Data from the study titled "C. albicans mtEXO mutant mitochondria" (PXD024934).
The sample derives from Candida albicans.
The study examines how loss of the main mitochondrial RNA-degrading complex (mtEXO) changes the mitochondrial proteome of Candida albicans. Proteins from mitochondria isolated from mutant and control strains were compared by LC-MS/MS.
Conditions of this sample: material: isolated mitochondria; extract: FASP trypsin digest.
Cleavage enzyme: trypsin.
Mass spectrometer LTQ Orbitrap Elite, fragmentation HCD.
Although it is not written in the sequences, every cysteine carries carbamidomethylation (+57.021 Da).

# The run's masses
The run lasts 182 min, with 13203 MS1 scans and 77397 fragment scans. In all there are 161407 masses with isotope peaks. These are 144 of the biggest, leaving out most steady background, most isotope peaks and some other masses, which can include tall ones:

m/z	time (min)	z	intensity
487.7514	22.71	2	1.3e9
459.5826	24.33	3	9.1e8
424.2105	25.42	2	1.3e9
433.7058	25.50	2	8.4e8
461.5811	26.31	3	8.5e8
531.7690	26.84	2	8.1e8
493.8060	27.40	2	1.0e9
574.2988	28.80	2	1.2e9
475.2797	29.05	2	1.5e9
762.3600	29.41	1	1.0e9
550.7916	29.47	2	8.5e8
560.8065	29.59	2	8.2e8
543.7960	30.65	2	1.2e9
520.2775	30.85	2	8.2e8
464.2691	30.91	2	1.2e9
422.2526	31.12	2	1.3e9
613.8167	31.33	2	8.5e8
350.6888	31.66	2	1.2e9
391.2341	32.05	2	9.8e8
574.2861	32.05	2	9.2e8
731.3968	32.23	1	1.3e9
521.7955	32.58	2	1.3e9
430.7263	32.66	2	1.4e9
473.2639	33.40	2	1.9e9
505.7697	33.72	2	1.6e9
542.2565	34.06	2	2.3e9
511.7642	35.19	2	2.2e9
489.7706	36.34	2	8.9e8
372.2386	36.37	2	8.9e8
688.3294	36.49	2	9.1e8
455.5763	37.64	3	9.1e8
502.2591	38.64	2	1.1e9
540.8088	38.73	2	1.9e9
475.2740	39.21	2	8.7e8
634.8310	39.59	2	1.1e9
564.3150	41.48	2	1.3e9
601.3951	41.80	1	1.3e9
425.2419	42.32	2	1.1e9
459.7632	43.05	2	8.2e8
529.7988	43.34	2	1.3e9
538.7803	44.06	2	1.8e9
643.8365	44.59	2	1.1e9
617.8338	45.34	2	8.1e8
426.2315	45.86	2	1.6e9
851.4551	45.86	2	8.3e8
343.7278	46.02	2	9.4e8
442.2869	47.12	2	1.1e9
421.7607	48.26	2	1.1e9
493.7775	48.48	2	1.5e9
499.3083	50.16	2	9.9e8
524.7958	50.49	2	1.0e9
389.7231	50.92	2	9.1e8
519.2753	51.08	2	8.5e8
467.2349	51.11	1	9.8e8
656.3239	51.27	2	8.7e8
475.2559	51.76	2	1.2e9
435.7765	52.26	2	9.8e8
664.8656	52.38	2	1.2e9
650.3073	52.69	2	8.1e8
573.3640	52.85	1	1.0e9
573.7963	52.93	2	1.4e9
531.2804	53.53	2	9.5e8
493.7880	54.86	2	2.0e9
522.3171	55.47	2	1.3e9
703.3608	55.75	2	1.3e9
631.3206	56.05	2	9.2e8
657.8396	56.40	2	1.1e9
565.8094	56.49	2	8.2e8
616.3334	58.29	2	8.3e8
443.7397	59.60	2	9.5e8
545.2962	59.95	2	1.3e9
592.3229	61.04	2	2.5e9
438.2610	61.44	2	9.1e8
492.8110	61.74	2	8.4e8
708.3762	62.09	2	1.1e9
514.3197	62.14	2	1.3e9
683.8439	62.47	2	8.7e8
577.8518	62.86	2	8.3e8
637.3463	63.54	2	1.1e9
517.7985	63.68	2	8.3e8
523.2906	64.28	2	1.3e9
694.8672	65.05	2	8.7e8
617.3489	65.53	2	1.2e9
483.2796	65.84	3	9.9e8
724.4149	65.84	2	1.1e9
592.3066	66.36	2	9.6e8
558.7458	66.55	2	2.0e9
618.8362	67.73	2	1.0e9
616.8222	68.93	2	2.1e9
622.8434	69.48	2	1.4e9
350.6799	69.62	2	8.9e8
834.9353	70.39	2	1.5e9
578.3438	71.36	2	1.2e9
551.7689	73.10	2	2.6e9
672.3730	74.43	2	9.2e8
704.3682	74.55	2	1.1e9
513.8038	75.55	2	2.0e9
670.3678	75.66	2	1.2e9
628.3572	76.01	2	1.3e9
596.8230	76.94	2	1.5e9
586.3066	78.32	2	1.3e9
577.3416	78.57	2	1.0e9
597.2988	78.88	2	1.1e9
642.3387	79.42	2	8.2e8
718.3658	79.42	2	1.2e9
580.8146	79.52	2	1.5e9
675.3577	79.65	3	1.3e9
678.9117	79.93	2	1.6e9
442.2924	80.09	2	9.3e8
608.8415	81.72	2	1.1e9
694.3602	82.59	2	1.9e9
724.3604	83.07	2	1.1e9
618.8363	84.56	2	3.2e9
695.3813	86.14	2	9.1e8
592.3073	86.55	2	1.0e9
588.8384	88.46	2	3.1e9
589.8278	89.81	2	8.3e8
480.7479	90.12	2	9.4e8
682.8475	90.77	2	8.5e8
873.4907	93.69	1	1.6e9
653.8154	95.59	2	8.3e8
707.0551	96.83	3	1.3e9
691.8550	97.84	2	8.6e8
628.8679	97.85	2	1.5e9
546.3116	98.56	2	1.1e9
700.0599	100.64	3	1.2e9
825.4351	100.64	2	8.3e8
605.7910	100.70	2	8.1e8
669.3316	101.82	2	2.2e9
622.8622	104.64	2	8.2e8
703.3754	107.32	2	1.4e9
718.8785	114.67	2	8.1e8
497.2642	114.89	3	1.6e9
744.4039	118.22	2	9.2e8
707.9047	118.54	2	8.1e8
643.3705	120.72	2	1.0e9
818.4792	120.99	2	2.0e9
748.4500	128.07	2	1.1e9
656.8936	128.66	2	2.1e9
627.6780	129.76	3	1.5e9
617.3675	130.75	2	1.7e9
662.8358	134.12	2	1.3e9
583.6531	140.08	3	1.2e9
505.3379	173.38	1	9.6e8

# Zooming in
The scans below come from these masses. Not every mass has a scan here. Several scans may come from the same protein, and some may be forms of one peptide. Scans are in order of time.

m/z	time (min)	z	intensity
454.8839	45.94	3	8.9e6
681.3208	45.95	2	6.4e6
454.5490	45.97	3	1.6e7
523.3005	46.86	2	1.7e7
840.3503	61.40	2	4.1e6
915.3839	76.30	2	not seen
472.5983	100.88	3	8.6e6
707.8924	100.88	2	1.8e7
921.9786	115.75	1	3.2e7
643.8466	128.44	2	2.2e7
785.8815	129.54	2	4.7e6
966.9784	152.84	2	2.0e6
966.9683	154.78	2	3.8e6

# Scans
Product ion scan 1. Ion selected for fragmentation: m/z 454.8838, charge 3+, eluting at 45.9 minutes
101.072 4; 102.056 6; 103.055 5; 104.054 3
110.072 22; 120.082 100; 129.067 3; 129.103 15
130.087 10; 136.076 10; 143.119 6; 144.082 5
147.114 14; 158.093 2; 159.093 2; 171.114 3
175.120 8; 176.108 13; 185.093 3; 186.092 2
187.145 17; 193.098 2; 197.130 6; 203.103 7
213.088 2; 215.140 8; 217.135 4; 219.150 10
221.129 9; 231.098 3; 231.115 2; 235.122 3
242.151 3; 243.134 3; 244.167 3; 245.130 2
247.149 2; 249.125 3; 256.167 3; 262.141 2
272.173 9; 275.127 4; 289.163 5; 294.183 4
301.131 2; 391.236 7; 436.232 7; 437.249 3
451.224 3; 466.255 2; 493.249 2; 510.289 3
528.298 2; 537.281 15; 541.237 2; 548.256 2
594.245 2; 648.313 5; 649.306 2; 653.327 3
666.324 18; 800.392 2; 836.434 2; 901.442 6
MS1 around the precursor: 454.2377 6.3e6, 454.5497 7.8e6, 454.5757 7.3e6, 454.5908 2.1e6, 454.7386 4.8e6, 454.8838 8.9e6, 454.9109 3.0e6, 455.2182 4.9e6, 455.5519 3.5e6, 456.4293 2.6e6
Annotated peaks: 147.114 [y1 +K] | 294.183 [y2 +F] | 391.236 [y3 +P] | 528.298 [y4 +H] | 249.125 [b2 +FT] | 129.103 [y1-H2O] | 130.087 [y1-NH3] | 510.289 [y4-H2O] | 548.256 [y9-H2O 2+] | 231.115 [b2-H2O] | 221.129 [a2] | 203.103 [int TE-CO] | 213.088 [int TE-H2O] | 217.135 [int PF-CO] | 231.098 [int TE] | 235.122 [int HP] | 245.130 [int PF] | 275.127 [int HH] | 102.056 [immonium E] | 110.072 [immonium H] | 120.082 [immonium F]
Sequence: FTEDGFHHPFK as its M+1 isotope
Confidence: 85%
Other possibilities: something unlisted (15%)
Protein: CCR4-Not complex 3'-5'-exoribonuclease subunit Ccr4 (CCR4, Q5A761)

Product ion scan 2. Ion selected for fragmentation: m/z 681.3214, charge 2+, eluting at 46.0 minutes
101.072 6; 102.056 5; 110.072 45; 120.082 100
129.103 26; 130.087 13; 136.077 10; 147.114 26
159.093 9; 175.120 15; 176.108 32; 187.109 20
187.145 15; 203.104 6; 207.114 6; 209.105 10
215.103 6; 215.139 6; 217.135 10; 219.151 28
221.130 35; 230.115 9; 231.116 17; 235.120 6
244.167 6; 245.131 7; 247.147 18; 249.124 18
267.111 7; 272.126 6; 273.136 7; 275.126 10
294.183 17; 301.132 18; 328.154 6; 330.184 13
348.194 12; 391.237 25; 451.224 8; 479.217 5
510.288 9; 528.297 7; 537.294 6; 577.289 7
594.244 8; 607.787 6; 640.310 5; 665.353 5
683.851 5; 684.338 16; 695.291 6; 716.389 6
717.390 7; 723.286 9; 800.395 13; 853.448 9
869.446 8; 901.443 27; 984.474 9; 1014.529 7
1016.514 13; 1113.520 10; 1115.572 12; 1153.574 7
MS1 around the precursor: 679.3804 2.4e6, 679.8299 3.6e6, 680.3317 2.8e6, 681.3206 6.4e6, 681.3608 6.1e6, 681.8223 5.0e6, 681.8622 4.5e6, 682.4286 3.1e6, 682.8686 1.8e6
Annotated peaks: 147.114 [y1 +K] | 294.183 [y2 +F] | 391.237 [y3 +P] | 528.297 [y4 +H] | 665.353 [y5 +H] | 869.446 [y7 +GF] | 984.474 [y8 +D] | 1113.520 [y9 +E] | 607.787 [y10 2+ +T] | 249.124 [b2 +FT] | 129.103 [y1-H2O] | 130.087 [y1-NH3] | 510.288 [y4-H2O] | 231.116 [b2-H2O] | 221.130 [a2] | 479.217 [int GFHH] | 102.056 [immonium E] | 110.072 [immonium H] | 120.082 [immonium F]
Sequence: FTEDGFHHPFK
Confidence: 99%
Protein: CCR4-Not complex 3'-5'-exoribonuclease subunit Ccr4 (CCR4, Q5A761)

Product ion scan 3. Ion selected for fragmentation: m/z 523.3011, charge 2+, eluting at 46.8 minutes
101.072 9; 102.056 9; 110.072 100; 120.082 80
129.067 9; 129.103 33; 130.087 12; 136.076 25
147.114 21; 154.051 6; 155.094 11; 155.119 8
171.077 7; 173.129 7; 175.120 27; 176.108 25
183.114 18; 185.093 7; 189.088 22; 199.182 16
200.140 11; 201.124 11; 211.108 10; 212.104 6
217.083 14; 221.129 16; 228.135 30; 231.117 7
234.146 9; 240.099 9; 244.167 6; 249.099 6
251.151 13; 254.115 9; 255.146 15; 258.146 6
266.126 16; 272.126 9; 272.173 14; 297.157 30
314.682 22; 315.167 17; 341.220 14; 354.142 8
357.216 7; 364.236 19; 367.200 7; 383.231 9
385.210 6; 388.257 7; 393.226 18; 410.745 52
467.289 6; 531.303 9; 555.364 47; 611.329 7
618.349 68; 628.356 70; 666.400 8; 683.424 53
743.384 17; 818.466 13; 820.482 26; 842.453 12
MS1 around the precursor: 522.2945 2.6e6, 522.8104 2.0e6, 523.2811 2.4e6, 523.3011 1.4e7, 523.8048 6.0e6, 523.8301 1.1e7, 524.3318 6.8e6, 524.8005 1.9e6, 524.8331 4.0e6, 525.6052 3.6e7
Annotated peaks: 147.114 [y1 +K] | 234.146 [y2 +S] | 618.349 [y6] | 818.466 [y8 +SI] | 228.135 [b2 +LN] | 315.167 [b3 +S] | 129.103 [y1-H2O] | 130.087 [y1-NH3] | 357.216 [y7-H2O 2+] | 211.108 [b2-NH3] | 297.157 [b3-H2O] | 200.140 [a2]
Sequence: LNSIPSSISK
Confidence: 99%
Protein: CCR4-Not complex 3'-5'-exoribonuclease subunit Ccr4 (CCR4, Q5A761)

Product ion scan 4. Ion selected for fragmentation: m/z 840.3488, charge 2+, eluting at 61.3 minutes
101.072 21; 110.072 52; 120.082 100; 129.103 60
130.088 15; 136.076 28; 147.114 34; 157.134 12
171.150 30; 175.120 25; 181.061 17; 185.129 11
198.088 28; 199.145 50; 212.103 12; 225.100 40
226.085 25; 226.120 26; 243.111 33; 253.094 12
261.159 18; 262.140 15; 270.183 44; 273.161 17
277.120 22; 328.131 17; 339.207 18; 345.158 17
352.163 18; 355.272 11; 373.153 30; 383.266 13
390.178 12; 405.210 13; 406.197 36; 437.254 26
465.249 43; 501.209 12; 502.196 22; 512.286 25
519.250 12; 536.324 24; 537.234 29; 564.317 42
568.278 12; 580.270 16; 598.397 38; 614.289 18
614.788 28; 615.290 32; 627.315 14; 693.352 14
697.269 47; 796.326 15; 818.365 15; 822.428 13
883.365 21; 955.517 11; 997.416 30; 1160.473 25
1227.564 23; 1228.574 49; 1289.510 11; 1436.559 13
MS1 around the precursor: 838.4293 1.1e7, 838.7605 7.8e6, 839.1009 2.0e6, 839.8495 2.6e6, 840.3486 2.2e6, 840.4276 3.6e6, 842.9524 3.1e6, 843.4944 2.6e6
Annotated peaks: 147.114 [y1 +K] | 262.140 [y2 +D] | 406.197 [y4 +GS] | 537.234 [y5 +M] | 697.269 [y6 +C] | 997.416 [y9 +NSV] | 1160.473 [y10 +Y] | 1289.510 [y11 +E] | 1436.559 [y12 +F] | 243.111 [b2 +QN] | 390.178 [b3 +F] | 796.326 [b6 +EYN] | 883.365 [b7 +S] | 129.103 [y1-H2O] | 130.088 [y1-NH3] | 225.100 [b2-H2O] | 226.085 [b2-NH3] | 373.153 [b3-NH3] | 501.209 [b4-H2O] | 502.196 [b4-NH3] | 101.072 [a1] | 120.082 [immonium F] | 136.076 [immonium Y]
Sequence: QNFEYNSVCMGSDK as its M+1 isotope
Confidence: 99%
Protein: CCR4-Not complex 3'-5'-exoribonuclease subunit Ccr4 (CCR4, Q5A761)

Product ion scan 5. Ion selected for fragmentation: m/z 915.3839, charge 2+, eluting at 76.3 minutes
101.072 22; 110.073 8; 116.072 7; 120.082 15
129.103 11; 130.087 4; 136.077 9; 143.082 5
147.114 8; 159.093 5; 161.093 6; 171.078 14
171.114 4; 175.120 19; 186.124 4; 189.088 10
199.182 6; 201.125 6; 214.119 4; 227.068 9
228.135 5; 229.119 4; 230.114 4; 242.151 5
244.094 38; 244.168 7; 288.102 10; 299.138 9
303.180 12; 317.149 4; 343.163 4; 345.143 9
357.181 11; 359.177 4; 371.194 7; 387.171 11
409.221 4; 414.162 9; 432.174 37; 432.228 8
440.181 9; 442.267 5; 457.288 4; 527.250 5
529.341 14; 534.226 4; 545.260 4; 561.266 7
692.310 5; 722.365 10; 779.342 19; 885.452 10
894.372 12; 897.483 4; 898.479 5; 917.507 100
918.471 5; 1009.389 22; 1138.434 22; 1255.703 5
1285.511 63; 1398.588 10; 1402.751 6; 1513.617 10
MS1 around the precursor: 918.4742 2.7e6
Annotated peaks: 175.120 [y1 +R] | 303.180 [y2 +Q] | 432.228 [y3 +E] | 561.266 [y4 +E] | 692.310 [y5 +M] | 779.342 [y6 +S] | 894.372 [y7 +D] | 1009.389 [y8 +D] | 1138.434 [y9 +E] | 1285.511 [y10 +F] | 1398.588 [y11 +I] | 1513.617 [y12 +D] | 189.088 [b2 +ST] | 317.149 [b3 +Q] | 432.174 [b4 +D] | 545.260 [b5 +I] | 171.078 [b2-H2O] | 299.138 [b3-H2O] | 414.162 [b4-H2O] | 527.250 [b5-H2O] | 161.093 [a2] | 201.125 [int DI-CO] | 229.119 [int DI] | 230.114 [int TQ] | 244.094 [int QD] | 345.143 [int TQD] | 357.181 [int QDI] | 101.072 [immonium Q] | 120.082 [immonium F]
Sequence: STQDIFEDDSMEEQR
Confidence: 99%
Protein: CCR4-Not complex 3'-5'-exoribonuclease subunit Ccr4 (CCR4, Q5A761)

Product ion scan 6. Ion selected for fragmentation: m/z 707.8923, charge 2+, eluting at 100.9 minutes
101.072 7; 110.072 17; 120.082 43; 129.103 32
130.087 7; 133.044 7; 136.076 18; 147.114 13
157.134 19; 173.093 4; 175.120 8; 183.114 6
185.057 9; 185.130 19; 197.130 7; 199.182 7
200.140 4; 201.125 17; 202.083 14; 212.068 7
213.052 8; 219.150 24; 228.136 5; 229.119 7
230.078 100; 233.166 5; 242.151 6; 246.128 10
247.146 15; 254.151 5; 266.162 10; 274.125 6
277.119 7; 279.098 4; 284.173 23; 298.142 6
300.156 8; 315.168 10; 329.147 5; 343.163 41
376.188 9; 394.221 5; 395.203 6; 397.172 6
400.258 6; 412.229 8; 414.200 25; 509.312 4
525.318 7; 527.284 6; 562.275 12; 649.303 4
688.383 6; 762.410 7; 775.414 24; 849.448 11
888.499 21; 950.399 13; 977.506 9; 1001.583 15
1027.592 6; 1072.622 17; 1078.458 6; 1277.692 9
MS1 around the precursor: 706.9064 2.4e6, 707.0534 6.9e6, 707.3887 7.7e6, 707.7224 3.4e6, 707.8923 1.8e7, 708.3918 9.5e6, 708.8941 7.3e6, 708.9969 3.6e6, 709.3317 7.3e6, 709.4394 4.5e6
Annotated peaks: 147.114 [y1 +K] | 284.173 [y2 +H] | 412.229 [y3 +Q] | 525.318 [y4 +L] | 688.383 [y5 +Y] | 775.414 [y6 +S] | 888.499 [y7 +I] | 1001.583 [y8 +L] | 1072.622 [y9 +A] | 230.078 [b2 +DN] | 343.163 [b3 +I] | 414.200 [b4 +A] | 527.284 [b5 +L] | 129.103 [y1-H2O] | 130.087 [y1-NH3] | 266.162 [y2-H2O] | 394.221 [y3-H2O] | 395.203 [y3-NH3] | 212.068 [b2-H2O] | 213.052 [b2-NH3] | 397.172 [b4-NH3] | 202.083 [a2] | 315.168 [a3] | 183.114 [int IS-H2O] | 200.140 [int NI-CO] | 201.125 [int IS] | 228.136 [int NI] | 242.151 [int LQ] | 101.072 [immonium Q] | 110.072 [immonium H] | 136.076 [immonium Y]
Sequence: DNIALISYLQHK
Confidence: 99%
Protein: CCR4-Not complex 3'-5'-exoribonuclease subunit Ccr4 (CCR4, Q5A761)
Looks chimeric with: IADSGLTALSYTQELRPGVK (3+, m/z 707.05): 185.130 [b2] | 300.156 [b3] | 400.258 [y4] | 1027.592 [y9] | 1277.692 [y11]

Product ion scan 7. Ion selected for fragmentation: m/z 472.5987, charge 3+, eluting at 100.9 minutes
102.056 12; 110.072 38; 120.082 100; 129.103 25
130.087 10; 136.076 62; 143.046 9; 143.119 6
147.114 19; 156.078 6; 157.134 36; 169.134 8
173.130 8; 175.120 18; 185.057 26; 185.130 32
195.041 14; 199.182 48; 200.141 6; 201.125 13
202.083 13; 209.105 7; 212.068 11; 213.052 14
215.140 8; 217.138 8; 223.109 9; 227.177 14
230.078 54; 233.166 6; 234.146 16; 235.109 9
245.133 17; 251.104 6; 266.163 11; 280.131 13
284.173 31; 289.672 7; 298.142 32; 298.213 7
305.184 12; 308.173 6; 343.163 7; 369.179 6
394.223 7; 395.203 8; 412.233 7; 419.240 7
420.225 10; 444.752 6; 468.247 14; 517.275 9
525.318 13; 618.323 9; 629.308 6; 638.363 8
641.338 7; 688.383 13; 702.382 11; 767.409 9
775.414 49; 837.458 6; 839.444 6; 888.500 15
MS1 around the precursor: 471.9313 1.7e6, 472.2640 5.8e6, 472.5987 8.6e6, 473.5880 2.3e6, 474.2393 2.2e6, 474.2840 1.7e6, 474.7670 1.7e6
Annotated peaks: 147.114 [y1 +K] | 284.173 [y2 +H] | 412.233 [y3 +Q] | 525.318 [y4 +L] | 688.383 [y5 +Y] | 775.414 [y6 +S] | 888.500 [y7 +I] | 444.752 [y7 2+] | 230.078 [b2 +DN] | 343.163 [b3 +I] | 129.103 [y1-H2O] | 130.087 [y1-NH3] | 266.163 [y2-H2O] | 394.223 [y3-H2O] | 395.203 [y3-NH3] | 212.068 [b2-H2O] | 213.052 [b2-NH3] | 202.083 [a2] | 298.213 [int IAL] | 110.072 [immonium H] | 136.076 [immonium Y]
Sequence: DNIALISYLQHK as its M+1 isotope
Confidence: 99%
Protein: CCR4-Not complex 3'-5'-exoribonuclease subunit Ccr4 (CCR4, Q5A761)

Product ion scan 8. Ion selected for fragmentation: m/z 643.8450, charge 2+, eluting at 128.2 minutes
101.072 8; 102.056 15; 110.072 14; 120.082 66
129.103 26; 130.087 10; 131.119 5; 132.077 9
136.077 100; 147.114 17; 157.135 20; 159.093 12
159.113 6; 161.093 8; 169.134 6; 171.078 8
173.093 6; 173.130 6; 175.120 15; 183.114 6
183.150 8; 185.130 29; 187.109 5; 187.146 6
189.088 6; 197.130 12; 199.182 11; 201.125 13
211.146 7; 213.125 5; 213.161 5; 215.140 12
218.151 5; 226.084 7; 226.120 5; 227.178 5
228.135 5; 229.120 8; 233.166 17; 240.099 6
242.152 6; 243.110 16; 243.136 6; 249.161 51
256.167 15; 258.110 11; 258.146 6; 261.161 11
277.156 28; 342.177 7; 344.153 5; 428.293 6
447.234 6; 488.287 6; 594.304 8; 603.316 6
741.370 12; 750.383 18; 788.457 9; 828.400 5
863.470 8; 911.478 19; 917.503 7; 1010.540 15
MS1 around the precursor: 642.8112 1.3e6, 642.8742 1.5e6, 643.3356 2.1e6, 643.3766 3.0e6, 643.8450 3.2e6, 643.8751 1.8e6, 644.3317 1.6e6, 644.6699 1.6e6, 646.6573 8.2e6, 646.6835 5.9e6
Annotated peaks: 147.114 [y1 +K] | 488.287 [y4 +NNI] | 603.316 [y5 +D] | 750.383 [y6 +F] | 863.470 [y7 +L] | 1010.540 [y8 +F] | 277.156 [b2 +YL] | 129.103 [y1-H2O] | 130.087 [y1-NH3] | 249.161 [a2] | 120.082 [immonium F] | 136.077 [immonium Y]
Sequence: YLFLFDNNIK
Confidence: 99%
Protein: CCR4-Not complex 3'-5'-exoribonuclease subunit Ccr4 (CCR4, Q5A761)
Looks chimeric with: TSSVGLFFGAGSR (2+, m/z 643.33): 175.120 [y1] | 189.088 [b2] | 447.234 [y5] | 594.304 [y6] | 741.370 [y7] | 911.478 [y9]

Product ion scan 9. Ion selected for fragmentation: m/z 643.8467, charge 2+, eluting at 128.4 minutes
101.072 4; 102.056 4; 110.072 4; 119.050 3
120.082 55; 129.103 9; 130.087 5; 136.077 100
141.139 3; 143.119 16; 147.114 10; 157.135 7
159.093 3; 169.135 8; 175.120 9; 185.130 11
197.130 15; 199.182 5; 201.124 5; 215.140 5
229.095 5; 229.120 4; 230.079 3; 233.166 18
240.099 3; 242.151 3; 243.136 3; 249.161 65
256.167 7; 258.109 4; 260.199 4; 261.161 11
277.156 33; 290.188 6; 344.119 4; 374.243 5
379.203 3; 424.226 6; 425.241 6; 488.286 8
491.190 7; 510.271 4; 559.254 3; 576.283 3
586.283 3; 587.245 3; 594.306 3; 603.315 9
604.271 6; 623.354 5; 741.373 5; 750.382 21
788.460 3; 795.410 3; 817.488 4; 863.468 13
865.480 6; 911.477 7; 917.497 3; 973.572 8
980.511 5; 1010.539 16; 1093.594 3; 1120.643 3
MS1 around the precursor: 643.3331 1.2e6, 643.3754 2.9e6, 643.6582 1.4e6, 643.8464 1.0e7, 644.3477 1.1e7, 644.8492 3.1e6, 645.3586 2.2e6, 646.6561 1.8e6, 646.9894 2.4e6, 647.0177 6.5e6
The same precursor as scan 8 and at about the same time. The peaks in common include that scan's b2, y1, y4, y5, y6, y7 and y8.
Annotated peaks: 147.114 [y1 +K] | 260.199 [y2 +I] | 374.243 [y3 +N] | 488.286 [y4 +N] | 603.315 [y5 +D] | 750.382 [y6 +F] | 863.468 [y7 +L] | 1010.539 [y8 +F] | 277.156 [b2 +YL] | 424.226 [b3 +F] | 129.103 [y1-H2O] | 130.087 [y1-NH3] | 586.283 [y5-NH3] | 249.161 [a2] | 229.095 [int NN] | 230.079 [int DN] | 233.166 [int LF-CO] | 261.161 [int LF] | 491.190 [int FDNN] | 120.082 [immonium F] | 136.077 [immonium Y]
Sequence: YLFLFDNNIK
Confidence: 99%
Protein: CCR4-Not complex 3'-5'-exoribonuclease subunit Ccr4 (CCR4, Q5A761)

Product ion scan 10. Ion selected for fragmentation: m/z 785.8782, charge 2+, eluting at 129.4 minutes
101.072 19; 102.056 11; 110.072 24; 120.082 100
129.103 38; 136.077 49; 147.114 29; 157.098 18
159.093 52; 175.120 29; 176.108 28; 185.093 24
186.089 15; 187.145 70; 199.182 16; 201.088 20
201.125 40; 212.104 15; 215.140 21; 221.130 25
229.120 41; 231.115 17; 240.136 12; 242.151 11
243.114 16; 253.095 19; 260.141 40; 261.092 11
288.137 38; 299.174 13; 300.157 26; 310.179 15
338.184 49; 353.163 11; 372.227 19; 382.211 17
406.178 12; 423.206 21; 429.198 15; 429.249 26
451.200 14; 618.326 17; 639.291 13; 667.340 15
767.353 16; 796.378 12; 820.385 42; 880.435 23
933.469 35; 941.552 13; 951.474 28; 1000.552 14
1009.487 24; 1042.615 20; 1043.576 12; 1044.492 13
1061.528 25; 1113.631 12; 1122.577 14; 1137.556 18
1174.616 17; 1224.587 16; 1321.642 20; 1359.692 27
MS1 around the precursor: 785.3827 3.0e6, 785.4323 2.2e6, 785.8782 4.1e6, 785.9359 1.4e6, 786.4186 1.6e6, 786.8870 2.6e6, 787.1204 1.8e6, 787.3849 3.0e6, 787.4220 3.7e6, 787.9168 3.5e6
Annotated peaks: 175.120 [y1 +R] | 338.184 [y2 +Y] | 639.291 [y4 +WD] | 767.353 [y5 +Q] | 880.435 [y6 +L] | 951.474 [y7 +A] | 1137.556 [y8 +W] | 1224.587 [y9 +S] | 1321.642 [y10 +P] | 933.469 [y7-H2O] | 231.115 [b2-H2O] | 221.130 [a2] | 101.072 [immonium Q] | 120.082 [immonium F] | 136.077 [immonium Y] | 159.093 [immonium W]
Sequence: FTPSWALQWDYR as its M+1 isotope
Confidence: 90%
Protein: CCR4-Not complex 3'-5'-exoribonuclease subunit Ccr4 (CCR4, Q5A761)

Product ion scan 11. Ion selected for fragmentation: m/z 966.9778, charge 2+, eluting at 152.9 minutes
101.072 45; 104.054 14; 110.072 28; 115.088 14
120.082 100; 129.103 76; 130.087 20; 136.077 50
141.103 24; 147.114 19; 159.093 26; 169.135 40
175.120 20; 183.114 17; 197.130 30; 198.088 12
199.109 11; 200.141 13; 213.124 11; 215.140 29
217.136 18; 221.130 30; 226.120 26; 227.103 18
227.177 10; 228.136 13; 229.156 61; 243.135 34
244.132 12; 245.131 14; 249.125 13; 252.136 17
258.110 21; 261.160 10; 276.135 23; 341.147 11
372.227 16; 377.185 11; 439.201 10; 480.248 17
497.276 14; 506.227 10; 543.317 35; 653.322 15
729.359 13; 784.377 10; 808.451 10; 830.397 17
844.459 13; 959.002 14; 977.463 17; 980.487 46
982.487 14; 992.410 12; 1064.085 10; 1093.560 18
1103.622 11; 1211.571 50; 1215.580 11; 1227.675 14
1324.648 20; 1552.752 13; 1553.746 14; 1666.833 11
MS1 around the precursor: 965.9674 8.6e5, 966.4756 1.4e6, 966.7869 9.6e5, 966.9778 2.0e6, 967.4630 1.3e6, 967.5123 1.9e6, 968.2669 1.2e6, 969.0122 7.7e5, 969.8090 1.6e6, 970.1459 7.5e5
Annotated peaks: 147.114 [y1 +K] | 653.322 [y6] | 784.377 [y7 +M] | 980.487 [y9 +PV] | 1093.560 [y10 +L] | 249.125 [b2 +TF] | 377.185 [b3 +Q] | 506.227 [b4 +E] | 129.103 [y1-H2O] | 130.087 [y1-NH3] | 1666.833 [y14-NH3] | 221.130 [a2] | 101.072 [immonium Q] | 104.054 [immonium M] | 120.082 [immonium F] | 136.077 [immonium Y] | 159.093 [immonium W]
Sequence: TFQEFWLPVMTANGYK as its M+1 isotope
Confidence: 90%
Protein: CCR4-Not complex 3'-5'-exoribonuclease subunit Ccr4 (CCR4, Q5A761)

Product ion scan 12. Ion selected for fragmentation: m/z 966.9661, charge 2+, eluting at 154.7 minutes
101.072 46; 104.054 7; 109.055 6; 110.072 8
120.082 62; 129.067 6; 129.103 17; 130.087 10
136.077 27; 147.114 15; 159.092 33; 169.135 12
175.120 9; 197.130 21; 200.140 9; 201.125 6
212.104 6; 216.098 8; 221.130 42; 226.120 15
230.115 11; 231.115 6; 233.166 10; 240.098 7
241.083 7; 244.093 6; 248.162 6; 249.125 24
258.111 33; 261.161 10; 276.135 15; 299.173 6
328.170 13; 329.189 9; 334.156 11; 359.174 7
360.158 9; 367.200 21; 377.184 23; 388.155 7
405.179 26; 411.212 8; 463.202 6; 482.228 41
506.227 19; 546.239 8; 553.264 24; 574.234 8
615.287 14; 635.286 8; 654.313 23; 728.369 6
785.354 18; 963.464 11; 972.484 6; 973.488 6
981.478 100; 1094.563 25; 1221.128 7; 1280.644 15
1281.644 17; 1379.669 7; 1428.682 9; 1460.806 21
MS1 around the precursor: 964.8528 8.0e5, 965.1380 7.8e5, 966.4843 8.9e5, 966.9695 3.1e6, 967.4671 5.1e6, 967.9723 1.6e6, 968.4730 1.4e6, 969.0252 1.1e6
Annotated peaks: 147.114 [y1 +K] | 367.200 [y3 +GY] | 482.228 [y4 +N[Deamidated]] | 553.264 [y5 +A] | 654.313 [y6 +T] | 785.354 [y7 +M] | 981.478 [y9 +PV] | 1094.563 [y10 +L] | 1280.644 [y11 +W] | 249.125 [b2 +TF] | 377.184 [b3 +Q] | 506.227 [b4 +E] | 129.103 [y1-H2O] | 130.087 [y1-NH3] | 963.464 [y9-H2O] | 231.115 [b2-H2O] | 359.174 [b3-H2O] | 360.158 [b3-NH3] | 635.286 [b5-H2O] | 221.130 [a2] | 169.135 [int PV-CO] | 197.130 [int PV] | 230.115 [int QE-CO] | 240.098 [int QE-H2O] | 244.093 [int AN[Deamidated]G] | 258.111 [int QE] | 276.135 [int FQ] | 328.170 [int PVM] | 334.156 [int FW] | 405.179 [int FQE] | 463.202 [int EFW] | 615.287 [int PVMTAN[Deamidated]] | 101.072 [immonium Q] | 104.054 [immonium M] | 120.082 [immonium F] | 136.077 [immonium Y] | 159.092 [immonium W] | 1281.644 [y11 iso1]
Sequence: TFQEFWLPVMTAN[Deamidated]GYK
Confidence: 99%
Protein: CCR4-Not complex 3'-5'-exoribonuclease subunit Ccr4 (CCR4, Q5A761)

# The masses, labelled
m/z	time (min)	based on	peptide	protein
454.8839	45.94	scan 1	FTEDGFHHPFK as its M+1 isotope	CCR4
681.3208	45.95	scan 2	FTEDGFHHPFK	CCR4
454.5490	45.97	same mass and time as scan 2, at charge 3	FTEDGFHHPFK	CCR4
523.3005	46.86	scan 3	LNSIPSSISK	CCR4
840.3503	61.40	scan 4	QNFEYNSVCMGSDK as its M+1 isotope	CCR4
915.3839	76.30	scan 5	STQDIFEDDSMEEQR	CCR4
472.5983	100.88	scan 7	DNIALISYLQHK as its M+1 isotope	CCR4
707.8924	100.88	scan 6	DNIALISYLQHK	CCR4
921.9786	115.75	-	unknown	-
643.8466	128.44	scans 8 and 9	YLFLFDNNIK	CCR4
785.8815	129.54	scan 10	FTPSWALQWDYR as its M+1 isotope	CCR4
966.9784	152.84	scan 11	TFQEFWLPVMTANGYK as its M+1 isotope	CCR4
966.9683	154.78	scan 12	TFQEFWLPVMTAN[Deamidated]GYK	CCR4

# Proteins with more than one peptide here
- Scans 1, 2, 3, 4, 5, 6, 7, 8, 9, 10, 11 and 12: 8 peptides of CCR4-Not complex 3'-5'-exoribonuclease subunit Ccr4 (CCR4, Q5A761). These scans cover residues 268-282, 326-335, 364-373, 476-487, 512-527, 565-578, 593-604 and 696-706 of its 787 residues.